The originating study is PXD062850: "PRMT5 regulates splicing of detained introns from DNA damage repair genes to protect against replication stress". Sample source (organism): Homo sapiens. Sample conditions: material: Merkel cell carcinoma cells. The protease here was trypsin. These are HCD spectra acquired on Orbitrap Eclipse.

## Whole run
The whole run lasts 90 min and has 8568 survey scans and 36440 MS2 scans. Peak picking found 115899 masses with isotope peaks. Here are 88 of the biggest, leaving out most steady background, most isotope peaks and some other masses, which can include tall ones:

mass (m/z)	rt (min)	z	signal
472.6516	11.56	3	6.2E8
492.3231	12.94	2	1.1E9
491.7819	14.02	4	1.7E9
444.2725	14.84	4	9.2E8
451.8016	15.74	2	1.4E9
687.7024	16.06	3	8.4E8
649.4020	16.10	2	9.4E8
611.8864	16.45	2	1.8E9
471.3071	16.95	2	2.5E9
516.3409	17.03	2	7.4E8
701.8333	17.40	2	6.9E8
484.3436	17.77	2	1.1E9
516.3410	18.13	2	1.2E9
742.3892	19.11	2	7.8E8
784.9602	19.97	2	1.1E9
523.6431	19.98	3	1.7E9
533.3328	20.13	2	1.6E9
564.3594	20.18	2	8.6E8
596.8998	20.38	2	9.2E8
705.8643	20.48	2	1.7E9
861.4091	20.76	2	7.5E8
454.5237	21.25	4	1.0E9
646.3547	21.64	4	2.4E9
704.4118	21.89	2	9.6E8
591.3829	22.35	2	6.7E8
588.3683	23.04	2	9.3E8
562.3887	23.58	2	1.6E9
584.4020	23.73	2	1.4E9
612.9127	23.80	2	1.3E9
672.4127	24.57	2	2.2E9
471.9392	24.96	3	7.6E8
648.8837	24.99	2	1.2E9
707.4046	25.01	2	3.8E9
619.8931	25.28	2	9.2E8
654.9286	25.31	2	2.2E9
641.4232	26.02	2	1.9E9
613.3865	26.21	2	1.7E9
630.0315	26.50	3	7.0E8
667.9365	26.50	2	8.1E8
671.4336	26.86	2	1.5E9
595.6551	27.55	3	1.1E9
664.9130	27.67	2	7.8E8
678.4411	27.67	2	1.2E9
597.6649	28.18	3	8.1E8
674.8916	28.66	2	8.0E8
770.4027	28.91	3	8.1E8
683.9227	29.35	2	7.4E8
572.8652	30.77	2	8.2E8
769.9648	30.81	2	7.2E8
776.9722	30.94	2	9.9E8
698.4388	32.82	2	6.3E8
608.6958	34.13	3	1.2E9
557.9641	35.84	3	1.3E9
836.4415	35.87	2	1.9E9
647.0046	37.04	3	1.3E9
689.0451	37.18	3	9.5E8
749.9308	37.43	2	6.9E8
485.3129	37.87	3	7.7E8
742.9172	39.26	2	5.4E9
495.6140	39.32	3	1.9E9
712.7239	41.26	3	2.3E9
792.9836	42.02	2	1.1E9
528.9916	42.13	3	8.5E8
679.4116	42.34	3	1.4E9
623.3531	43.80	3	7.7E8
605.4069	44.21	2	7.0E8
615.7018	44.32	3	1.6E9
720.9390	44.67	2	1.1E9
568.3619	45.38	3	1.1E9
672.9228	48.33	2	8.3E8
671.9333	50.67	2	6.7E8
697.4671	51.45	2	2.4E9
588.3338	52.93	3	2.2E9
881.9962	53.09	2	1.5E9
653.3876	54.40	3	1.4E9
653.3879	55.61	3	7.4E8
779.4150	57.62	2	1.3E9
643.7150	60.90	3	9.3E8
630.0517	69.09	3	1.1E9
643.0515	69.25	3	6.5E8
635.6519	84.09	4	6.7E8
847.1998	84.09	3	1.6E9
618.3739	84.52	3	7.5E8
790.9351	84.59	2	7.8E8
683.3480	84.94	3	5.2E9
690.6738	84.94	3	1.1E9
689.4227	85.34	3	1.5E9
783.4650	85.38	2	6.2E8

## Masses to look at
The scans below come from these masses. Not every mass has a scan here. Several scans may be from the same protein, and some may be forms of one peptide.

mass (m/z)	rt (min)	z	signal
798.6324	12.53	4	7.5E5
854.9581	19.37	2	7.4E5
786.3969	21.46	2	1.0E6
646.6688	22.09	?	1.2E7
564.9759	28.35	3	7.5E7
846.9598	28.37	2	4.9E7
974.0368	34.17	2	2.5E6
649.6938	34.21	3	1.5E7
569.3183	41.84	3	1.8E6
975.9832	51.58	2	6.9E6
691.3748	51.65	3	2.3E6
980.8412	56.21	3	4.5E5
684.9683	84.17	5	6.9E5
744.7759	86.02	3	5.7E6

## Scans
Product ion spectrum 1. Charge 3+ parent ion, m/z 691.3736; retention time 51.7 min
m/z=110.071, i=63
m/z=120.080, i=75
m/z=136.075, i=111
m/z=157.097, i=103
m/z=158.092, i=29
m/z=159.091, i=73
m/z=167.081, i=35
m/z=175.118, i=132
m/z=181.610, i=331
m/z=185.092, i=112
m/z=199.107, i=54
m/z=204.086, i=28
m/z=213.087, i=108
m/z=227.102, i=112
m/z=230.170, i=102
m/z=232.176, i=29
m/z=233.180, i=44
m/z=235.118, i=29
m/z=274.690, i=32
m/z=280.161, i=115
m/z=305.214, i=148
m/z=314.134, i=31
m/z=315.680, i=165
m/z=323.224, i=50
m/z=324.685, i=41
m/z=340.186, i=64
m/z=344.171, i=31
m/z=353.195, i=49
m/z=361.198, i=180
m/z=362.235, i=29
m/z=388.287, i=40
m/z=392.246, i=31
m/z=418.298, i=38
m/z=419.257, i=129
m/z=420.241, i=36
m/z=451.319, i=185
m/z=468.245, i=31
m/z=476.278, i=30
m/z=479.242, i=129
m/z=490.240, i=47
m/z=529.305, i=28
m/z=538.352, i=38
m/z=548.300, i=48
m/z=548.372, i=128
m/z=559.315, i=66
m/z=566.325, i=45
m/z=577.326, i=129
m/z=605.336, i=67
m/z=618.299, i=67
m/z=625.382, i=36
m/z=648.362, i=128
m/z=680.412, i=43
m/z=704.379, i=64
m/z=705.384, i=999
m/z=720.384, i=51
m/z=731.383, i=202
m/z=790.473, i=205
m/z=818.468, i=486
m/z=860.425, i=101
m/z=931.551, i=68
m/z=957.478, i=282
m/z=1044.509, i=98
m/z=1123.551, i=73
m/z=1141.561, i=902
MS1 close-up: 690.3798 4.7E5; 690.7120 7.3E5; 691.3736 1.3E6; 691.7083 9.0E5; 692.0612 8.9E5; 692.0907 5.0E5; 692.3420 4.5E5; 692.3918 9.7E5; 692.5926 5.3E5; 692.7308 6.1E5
Putative peptide: [TMTpro]-NGTAGLIPSPELQEWR
Chance of being right: 99%
Other candidates: none found
Identified fragments: b5 (705.384), y9 (1141.561), b6 (818.468), y7 (957.478), a6 (790.473), y5 (731.383), y2 (361.198), cleaved tag (305.214), y1 (175.118), b3 (577.326), y7^2 (479.242), b1 (419.257), b4 (648.362), PS internal (185.092), PE internal (227.102), PS-CO internal (157.097), y6 (860.425), y8 (1044.509), Imm-W (159.091), y9-H2O (1123.551), b7 (931.551), y4 (618.299), b3-H2O (559.315), PEL internal (340.186), PE-CO internal (199.107), y3 (490.240), PS-H2O internal (167.081), PELQ internal (468.245), y2-NH3 (344.171), SPE internal (314.134), b2 (476.278), y1-NH3 (158.092)

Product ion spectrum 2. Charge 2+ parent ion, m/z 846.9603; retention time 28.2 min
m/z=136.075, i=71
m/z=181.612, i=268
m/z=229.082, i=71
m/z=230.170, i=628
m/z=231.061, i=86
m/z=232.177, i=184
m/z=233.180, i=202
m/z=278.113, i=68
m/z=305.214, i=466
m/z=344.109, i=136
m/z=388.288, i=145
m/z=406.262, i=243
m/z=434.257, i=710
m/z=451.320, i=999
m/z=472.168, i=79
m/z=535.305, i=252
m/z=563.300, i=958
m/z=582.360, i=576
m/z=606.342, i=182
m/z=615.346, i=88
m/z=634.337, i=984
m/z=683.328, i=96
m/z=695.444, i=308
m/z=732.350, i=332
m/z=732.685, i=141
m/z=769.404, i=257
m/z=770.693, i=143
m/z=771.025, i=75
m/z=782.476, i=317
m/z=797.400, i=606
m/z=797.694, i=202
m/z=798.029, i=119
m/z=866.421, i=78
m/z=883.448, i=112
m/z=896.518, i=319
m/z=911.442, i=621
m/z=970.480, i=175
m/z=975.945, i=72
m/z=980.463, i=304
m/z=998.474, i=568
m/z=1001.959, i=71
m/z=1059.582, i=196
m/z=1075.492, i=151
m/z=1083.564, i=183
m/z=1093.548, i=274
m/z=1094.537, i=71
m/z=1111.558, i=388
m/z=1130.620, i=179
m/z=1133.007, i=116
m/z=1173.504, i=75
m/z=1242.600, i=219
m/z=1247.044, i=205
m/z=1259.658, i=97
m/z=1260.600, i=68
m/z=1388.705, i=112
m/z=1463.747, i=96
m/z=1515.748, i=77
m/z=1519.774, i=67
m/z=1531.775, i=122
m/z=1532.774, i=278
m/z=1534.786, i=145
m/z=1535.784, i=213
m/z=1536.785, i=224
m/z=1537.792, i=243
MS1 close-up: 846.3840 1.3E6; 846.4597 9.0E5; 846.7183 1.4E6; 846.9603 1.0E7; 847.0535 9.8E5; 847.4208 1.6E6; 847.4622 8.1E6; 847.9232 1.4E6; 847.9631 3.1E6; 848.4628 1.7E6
Putative peptide: [TMTpro]-EEAYNSLMK[TMTpro]
Chance of being right: 99%
Other candidates: none found
Identified fragments: y1 (451.320), b3 (634.337), b2 (563.300), b1 (434.257), b5 (911.442), b4 (797.400), y2 (582.360), b6 (998.474), cleaved tag (305.214), b7 (1111.558), y5 (896.518), y4 (782.476), y3 (695.444), b6-H2O (980.463), b7-H2O (1093.548), a4 (769.404), a2 (535.305), a1 (406.262), b8 (1242.600), y6 (1059.582), a7 (1083.564), a3 (606.342), y7 (1130.620), a6 (970.480), a5 (883.448), y8 (1259.658), Imm-Y (136.075), b7-NH3 (1094.537), YN internal (278.113)

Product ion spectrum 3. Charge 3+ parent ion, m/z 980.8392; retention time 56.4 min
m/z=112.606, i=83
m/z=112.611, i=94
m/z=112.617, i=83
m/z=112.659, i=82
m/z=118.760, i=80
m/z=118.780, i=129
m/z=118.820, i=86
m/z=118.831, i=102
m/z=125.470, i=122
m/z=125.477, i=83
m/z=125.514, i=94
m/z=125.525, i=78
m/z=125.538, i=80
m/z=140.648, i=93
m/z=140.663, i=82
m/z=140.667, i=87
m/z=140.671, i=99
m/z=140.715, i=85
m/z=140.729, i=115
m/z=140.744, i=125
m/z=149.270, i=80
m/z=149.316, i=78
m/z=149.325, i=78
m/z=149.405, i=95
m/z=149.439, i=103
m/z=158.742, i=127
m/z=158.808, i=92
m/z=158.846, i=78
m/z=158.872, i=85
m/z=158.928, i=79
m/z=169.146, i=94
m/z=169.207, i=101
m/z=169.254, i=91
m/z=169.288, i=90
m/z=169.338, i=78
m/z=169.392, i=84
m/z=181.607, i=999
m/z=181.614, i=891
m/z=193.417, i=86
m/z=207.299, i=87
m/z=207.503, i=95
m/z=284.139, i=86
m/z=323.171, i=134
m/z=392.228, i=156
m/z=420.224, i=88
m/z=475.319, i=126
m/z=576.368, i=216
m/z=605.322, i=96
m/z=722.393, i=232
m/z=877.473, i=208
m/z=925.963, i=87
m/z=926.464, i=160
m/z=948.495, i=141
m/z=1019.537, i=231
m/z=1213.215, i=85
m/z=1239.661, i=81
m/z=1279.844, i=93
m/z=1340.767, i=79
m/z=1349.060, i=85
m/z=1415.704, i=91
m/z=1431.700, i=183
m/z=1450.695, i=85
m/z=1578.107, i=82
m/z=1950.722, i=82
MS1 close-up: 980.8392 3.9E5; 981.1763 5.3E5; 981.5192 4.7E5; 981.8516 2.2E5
Putative peptide: [TMTpro]-GLTWDAAAPPGPAPWEAPEPPQPQR
Chance of being right: 90%
Other candidates: none found
Identified fragments: y6 (722.393), b7 (1019.537), b3 (576.368), b5 (877.473), y12 (1431.700), y17^2 iso1 (926.464), b2 (475.319), y17^2 (925.963)

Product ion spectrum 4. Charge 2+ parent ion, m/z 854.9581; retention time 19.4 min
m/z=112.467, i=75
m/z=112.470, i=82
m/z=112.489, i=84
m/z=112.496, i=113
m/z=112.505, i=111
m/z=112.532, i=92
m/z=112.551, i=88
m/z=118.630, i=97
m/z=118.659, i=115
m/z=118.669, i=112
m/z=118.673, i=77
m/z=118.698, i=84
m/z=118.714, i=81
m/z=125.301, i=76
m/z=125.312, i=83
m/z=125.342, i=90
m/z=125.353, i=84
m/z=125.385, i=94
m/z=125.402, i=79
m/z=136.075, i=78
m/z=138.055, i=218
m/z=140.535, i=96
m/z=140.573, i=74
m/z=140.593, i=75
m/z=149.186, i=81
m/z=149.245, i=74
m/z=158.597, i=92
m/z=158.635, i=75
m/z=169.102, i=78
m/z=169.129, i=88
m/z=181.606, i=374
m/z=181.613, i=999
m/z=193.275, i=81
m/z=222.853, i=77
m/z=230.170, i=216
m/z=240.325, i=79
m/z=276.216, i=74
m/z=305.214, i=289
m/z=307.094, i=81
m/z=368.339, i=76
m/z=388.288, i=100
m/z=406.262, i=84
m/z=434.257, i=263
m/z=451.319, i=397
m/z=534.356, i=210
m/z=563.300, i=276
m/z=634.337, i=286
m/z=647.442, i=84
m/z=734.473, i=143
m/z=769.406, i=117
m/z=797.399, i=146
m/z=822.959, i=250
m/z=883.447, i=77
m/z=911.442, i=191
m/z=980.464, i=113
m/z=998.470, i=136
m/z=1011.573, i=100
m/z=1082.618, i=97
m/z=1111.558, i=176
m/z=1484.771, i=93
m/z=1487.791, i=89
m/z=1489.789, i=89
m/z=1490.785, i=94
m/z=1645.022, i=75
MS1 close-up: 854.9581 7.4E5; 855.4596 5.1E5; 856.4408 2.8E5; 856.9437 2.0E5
Relative to scan 2, the neutral mass is about 16.00 Da heavier. The peaks in common include scan 2's b1, b2, b3, b4, b5, b6, b7 and y1.
Putative peptide: [TMTpro]-EEAYNSLM[Oxidation]K[TMTpro]
Chance of being right: 99%
Other candidates: none found
Identified fragments: y1 (451.319), cleaved tag (305.214), b3 (634.337), b2 (563.300), b1 (434.257), precursor-CH4SO^2 (822.959), y2-CH4SO (534.356), b5 (911.442), b7 (1111.558), b4 (797.399), y4-CH4SO (734.473), b6 (998.470), a4 (769.406), b6-H2O (980.464), y6-CH4SO (1011.573), y7-CH4SO (1082.618), a1 (406.262), y3-CH4SO (647.442), Imm-Y (136.075), a5 (883.447)

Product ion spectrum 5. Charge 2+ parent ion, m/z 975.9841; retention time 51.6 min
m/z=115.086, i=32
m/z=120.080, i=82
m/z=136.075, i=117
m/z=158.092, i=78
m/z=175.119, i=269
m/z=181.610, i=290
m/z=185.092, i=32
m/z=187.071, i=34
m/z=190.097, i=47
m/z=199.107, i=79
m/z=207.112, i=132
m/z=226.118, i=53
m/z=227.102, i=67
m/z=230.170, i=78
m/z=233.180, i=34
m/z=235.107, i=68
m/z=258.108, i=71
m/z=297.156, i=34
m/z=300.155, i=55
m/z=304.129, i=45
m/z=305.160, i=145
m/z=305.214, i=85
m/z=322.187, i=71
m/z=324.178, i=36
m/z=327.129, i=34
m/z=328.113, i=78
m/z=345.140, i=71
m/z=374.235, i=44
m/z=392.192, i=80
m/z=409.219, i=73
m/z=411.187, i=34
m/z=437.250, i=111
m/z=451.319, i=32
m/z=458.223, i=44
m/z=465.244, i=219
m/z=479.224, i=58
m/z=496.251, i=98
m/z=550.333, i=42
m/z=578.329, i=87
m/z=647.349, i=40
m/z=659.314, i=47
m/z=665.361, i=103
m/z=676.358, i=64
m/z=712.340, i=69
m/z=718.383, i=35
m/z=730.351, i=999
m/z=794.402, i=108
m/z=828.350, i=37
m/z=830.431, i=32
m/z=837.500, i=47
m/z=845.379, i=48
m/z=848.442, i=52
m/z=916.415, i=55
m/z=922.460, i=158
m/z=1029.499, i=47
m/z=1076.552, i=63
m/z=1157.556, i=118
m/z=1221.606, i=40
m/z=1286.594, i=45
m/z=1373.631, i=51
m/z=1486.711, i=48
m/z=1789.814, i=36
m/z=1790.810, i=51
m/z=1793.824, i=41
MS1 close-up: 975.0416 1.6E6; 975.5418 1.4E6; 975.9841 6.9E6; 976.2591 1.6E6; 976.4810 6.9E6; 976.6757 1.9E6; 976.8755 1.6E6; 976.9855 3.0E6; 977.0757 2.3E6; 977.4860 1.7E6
Putative peptide: [TMTpro]-C[Carbamidomethyl]LSEQIADAYSSFR
Chance of being right: 99%
Other candidates: none found
Identified fragments: y6 (730.351), y1 (175.119), b1 (465.244), b5 (922.460), y2-NH3 (305.160), AY-CO internal (207.112), y10 (1157.556), Imm-Y (136.075), a1 (437.250), b4 (794.402), b3 (665.361), y4 (496.251), b2 (578.329), cleaved tag (305.214), Imm-F (120.080), y3-NH3 (392.192), y1-NH3 (158.092), y3 (409.219), y2 (322.187), SEQ internal (345.140), EQ internal (258.108), y6-H2O (712.340), AY internal (235.107), y4-NH3 (479.224), IAD internal (300.155), y8 (916.415), y12 (1373.631), y7 (845.379), y13 (1486.711), y5 (659.314), y9 (1029.499), y11 (1286.594), LSEQ internal (458.223), a2 (550.333), b8 (1221.606), b3-H2O (647.349), y7-NH3 (828.350), AD internal (187.071), SEQ-H2O internal (327.129)

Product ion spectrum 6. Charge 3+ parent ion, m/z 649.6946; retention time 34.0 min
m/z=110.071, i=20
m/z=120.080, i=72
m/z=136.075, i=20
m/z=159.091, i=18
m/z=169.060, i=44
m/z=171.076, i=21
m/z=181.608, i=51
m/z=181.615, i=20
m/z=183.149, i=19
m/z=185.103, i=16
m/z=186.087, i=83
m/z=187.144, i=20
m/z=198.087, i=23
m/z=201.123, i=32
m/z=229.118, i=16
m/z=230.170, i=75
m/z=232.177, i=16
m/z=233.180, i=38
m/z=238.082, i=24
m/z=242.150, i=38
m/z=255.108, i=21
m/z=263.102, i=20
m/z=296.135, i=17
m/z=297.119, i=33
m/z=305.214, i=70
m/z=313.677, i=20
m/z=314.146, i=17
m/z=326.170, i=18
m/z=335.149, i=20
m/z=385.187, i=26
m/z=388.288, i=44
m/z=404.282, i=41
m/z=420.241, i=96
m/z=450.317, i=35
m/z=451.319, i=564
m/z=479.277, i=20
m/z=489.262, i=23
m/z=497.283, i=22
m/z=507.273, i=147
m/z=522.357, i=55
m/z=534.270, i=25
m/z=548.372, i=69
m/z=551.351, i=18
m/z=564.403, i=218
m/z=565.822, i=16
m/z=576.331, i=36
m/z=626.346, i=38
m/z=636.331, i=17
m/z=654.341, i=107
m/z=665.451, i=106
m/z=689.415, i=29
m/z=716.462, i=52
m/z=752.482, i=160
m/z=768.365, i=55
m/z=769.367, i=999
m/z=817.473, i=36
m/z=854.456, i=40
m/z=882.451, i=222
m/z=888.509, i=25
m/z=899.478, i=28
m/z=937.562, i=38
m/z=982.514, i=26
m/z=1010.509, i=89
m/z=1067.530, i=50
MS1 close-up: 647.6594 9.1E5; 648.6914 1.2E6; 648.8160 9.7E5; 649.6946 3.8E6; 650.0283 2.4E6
Putative peptide: [TMTpro]-DSFDLQGQSTLK[TMTpro]
Chance of being right: 99%
Other candidates: none found
Identified fragments: b4 (769.367), y1 (451.319), b5 (882.451), y2 (564.403), y4 (752.482), b2 (507.273), b3 (654.341), y3 (665.451), b1 (420.241), b6 (1010.509), QG internal (186.087), Imm-F (120.080), cleaved tag (305.214), b7 (1067.530), a5 (854.456), a3 (626.346), LQ internal (242.150), y6 (937.562), DL-CO internal (201.123), a6 (982.514), b2-H2O (489.262), FD internal (263.102), a2 (479.277), b3-H2O (636.331), QGQ internal (314.146), DL internal (229.118)

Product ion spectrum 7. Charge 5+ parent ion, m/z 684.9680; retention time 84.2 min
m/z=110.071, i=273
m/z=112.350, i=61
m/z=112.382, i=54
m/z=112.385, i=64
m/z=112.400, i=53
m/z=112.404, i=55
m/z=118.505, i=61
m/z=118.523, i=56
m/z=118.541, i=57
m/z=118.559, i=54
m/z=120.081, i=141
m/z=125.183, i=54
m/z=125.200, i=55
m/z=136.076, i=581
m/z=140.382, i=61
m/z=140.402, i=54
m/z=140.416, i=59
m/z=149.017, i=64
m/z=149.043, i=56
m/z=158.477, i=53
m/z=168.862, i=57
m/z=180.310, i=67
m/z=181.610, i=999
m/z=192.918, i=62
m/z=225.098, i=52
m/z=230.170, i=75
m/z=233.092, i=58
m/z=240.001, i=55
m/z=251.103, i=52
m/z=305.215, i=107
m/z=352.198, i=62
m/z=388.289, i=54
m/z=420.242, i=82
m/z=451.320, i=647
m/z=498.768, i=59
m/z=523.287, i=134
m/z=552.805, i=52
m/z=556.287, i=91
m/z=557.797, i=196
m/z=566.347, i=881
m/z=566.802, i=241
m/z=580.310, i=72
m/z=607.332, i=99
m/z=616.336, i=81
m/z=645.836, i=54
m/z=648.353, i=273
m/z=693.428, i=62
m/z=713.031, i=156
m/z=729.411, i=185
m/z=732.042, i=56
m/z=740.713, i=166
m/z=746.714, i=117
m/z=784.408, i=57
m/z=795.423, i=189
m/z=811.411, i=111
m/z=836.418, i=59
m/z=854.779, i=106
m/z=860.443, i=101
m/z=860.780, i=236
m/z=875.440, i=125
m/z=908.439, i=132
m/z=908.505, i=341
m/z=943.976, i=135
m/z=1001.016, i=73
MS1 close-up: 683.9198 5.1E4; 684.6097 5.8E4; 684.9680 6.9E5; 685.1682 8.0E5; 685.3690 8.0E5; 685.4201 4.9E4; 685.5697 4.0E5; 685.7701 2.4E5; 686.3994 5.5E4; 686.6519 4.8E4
Putative peptide: [TMTpro]-DLDFLHSVFQDQHLHTLLDLYDK[TMTpro]
Chance of being right: 99%
Other candidates: none found
Identified fragments: y2 (566.347), y1 (451.320), Imm-Y (136.076), b5 (908.505), b3 (648.353), Imm-H (110.071), b7^2 (566.802), b19^3 iso1 (860.780), b7-H2O^2 (557.797), b4 (795.423), y3 (729.411), b15^3 (713.031), Imm-F (120.081), b13^2 (943.976), b6^2 (523.287), b12^2 (875.440), b16^3 (746.714), b11^2 (811.411), cleaved tag (305.215), b19^3 (860.443), b8-H2O^2 (607.332), b1 (420.242), b8^2 (616.336), LHT internal (352.198), b17^3 (784.408), HS internal (225.098)

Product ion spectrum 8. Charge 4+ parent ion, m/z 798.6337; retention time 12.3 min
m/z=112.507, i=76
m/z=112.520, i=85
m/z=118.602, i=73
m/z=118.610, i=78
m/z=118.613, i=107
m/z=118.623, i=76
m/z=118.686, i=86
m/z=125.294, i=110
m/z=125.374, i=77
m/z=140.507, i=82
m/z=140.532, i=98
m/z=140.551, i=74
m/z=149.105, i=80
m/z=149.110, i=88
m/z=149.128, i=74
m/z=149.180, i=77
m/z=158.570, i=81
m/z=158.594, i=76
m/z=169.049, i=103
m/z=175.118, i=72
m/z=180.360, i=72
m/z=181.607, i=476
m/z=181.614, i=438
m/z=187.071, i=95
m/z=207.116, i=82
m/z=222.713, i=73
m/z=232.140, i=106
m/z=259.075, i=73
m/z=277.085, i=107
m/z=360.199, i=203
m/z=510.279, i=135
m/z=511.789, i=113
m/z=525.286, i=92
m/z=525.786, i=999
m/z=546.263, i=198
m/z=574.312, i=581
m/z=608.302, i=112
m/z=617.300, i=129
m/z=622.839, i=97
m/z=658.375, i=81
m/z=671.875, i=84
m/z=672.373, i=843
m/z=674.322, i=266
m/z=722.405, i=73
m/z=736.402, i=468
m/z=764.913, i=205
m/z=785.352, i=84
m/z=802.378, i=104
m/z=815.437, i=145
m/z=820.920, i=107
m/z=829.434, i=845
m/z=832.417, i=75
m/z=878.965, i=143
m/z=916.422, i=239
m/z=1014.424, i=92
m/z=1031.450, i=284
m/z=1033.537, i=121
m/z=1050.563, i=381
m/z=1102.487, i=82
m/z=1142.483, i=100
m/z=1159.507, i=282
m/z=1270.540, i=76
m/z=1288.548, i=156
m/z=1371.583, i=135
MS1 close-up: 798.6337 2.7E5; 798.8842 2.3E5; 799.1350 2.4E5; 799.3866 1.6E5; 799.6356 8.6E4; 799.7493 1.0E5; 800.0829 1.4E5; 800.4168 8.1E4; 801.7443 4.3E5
Putative peptide: unknown

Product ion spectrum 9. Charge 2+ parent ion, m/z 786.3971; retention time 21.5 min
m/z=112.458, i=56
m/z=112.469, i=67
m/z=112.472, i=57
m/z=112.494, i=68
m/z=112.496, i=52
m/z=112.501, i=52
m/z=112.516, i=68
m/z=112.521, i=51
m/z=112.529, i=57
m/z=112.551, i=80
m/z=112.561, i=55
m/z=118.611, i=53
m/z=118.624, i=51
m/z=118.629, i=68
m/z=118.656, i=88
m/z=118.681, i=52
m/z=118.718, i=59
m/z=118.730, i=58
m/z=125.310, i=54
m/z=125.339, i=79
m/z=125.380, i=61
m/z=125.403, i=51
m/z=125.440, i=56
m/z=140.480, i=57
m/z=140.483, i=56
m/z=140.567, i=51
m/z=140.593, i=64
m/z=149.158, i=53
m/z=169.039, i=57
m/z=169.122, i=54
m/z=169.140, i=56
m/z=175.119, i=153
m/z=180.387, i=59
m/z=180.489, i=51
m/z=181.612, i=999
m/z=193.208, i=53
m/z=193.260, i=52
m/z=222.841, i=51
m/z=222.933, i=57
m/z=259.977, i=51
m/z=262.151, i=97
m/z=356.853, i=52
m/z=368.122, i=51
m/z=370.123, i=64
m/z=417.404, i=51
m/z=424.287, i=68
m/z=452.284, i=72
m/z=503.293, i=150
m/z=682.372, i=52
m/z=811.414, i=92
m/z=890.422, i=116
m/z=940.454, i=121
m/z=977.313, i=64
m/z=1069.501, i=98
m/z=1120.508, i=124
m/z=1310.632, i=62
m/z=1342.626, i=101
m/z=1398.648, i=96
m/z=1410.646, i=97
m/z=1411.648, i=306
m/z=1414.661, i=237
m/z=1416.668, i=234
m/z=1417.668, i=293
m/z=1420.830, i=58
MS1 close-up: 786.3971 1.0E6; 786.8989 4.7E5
Putative peptide: [TMTpro]-FTEEEEQLSR
Chance of being right: 99%
Other candidates: none found
Identified fragments: y1 (175.119), y4 (503.293), y9 (1120.508), b5 (940.454), y7 (890.422), b6 (1069.501), y2 (262.151), b4 (811.414), b1 (452.284), a1 (424.287), b8 (1310.632), b3 (682.372)

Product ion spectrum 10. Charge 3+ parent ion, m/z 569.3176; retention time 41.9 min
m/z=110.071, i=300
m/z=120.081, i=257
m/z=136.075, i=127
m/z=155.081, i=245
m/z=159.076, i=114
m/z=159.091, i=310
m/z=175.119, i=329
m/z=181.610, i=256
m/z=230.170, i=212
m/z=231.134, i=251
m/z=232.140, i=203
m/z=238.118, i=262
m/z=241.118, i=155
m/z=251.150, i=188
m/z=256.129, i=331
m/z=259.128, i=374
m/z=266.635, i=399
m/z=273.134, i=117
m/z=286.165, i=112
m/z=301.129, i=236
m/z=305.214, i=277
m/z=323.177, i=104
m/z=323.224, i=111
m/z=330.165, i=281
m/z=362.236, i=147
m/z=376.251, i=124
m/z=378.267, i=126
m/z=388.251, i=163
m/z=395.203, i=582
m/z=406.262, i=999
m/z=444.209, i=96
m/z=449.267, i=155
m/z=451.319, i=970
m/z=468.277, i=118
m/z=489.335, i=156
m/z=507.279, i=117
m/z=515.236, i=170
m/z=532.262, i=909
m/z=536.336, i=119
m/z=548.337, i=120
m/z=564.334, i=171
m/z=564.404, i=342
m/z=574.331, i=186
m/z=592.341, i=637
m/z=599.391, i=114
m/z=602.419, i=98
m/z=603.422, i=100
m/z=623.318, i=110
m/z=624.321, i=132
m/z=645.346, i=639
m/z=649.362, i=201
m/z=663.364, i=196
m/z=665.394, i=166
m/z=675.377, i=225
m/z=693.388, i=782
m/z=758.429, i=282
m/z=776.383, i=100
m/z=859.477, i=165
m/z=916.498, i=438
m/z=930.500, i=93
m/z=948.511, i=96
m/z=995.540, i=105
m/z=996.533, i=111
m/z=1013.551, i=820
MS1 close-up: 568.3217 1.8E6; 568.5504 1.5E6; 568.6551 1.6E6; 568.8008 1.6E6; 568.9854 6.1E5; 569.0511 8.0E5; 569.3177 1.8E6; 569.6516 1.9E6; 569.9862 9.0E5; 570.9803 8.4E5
Putative peptide: [TMTpro]-TWTPGTLLHYGR
Chance of being right: 99%
Other candidates: none found
Identified fragments: b1 (406.262), y4 (532.262), y9 (1013.551), b3 (693.388), y5 (645.346), b2 (592.341), y3 (395.203), y8 (916.498), y4^2 (266.635), TPG internal (256.129), y1 (175.119), Imm-W (159.091), Imm-H (110.071), y6 (758.429), cleaved tag (305.214), TPG-H2O internal (238.118), PG internal (155.081), HY internal (301.129), b3-H2O (675.377), y2 (232.140), LH internal (251.150), b2-H2O (574.331), y4-NH3 (515.236), a3 (665.394), y7 (859.477), Imm-Y (136.075), a1 (378.267), y9^2 (507.279), HY-CO internal (273.134), GT internal (159.076), y9-NH3 (996.533), y9-H2O (995.540), y5^2 (323.177), b6 (948.511), b6-H2O (930.500)

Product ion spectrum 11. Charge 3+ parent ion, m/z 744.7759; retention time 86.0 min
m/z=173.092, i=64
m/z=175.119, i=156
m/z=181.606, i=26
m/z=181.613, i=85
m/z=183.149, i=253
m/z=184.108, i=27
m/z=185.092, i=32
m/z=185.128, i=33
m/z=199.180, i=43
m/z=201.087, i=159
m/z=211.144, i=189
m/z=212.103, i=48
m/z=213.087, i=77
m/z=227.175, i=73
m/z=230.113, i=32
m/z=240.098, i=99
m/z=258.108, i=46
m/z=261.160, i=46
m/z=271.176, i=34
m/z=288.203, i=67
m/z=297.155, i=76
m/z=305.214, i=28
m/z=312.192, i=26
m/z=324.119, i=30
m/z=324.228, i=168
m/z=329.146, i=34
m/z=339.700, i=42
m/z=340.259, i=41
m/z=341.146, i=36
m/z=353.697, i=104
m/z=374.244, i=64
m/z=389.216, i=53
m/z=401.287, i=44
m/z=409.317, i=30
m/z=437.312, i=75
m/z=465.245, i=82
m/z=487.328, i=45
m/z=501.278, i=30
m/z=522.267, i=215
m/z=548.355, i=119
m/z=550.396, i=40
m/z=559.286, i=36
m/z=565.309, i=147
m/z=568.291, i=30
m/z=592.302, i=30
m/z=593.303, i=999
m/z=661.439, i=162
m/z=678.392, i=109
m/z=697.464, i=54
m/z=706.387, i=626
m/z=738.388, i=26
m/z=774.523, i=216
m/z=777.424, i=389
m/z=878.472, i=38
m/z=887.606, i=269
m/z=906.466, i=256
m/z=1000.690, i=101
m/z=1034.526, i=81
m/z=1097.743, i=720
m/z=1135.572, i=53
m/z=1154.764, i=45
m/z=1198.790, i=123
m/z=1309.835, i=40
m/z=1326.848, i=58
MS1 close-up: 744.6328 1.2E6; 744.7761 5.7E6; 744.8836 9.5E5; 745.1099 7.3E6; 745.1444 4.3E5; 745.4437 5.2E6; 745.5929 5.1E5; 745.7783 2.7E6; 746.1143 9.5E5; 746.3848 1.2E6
Putative peptide: [TMTpro]-C[Carbamidomethyl]GAIAEQTPILLLFLLR
Chance of being right: 99%
Other candidates: none found
Identified fragments: b3 (593.303), y9 (1097.743), b4 (706.387), b5 (777.424), y7 (887.606), b6 (906.466), PI-CO internal (183.149), y6 (774.523), b2 (522.267), PI internal (211.144), PIL internal (324.228), y5 (661.439), AE internal (201.087), y1 (175.119), a3 (565.309), y10 (1198.790), y4 (548.355), a4 (678.392), y8 (1000.690), EQ-H2O internal (240.098), b1 (465.245), b7 (1034.526), PILL internal (437.312), IL internal (227.175), y2 (288.203), LLF internal (374.244), AE-CO internal (173.092), y11 (1326.848), PILLLF internal (697.464), b8 (1135.572), QT-H2O internal (212.103), LF internal (261.160), EQ internal (258.108), LLLF internal (487.328), y3 (401.287), IL-CO internal (199.180), ILL internal (340.259), PILLL internal (550.396), a6 (878.472), AEQ internal (329.146), y2-NH3 (271.176), AI internal (185.128), QT internal (230.113), cleaved tag (305.214), TPI internal (312.192)

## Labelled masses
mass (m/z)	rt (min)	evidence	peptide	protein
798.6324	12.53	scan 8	unknown	-
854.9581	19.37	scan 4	[TMTpro]-EEAYNSLM[Oxidation]K[TMTpro]	LRPPRC
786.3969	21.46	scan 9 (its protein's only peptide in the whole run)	[TMTpro]-FTEEEEQLSR	CES2 (rests on one peptide)
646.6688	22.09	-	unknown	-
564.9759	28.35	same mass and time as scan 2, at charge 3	[TMTpro]-EEAYNSLMK[TMTpro]	LRPPRC
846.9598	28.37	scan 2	[TMTpro]-EEAYNSLMK[TMTpro]	LRPPRC
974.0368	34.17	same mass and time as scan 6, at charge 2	[TMTpro]-DSFDLQGQSTLK[TMTpro]	SYNJ1
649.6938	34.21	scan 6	[TMTpro]-DSFDLQGQSTLK[TMTpro]	SYNJ1
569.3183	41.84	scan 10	[TMTpro]-TWTPGTLLHYGR	SYNJ1
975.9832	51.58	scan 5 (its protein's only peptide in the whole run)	[TMTpro]-C[Carbamidomethyl]LSEQIADAYSSFR	TOR1AIP1 (rests on one peptide)
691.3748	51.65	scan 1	[TMTpro]-NGTAGLIPSPELQEWR	CASK
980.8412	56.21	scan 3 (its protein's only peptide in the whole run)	[TMTpro]-GLTWDAAAPPGPAPWEAPEPPQPQR	MARVELD3 (rests on one peptide)
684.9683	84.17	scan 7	[TMTpro]-DLDFLHSVFQDQHLHTLLDLYDK[TMTpro]	CASK
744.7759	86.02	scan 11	[TMTpro]-C[Carbamidomethyl]GAIAEQTPILLLFLLR	LRPPRC

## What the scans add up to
- Scans 1 and 7: 2 peptides of Peripheral plasma membrane protein CASK (CASK, O14936). These scans cover residues 367-389 and 666-681 of its 926 residues.
- Scans 2, 4 and 11: 2 peptides of Leucine-rich PPR motif-containing protein, mitochondrial (LRPPRC, P42704). These scans cover residues 1277-1293 and 1318-1326 of its 1394 residues.
- Scans 6 and 10: 2 peptides of Synaptojanin-1 (SYNJ1, O43426). These scans cover residues 840-851 and 1463-1474 of its 1573 residues.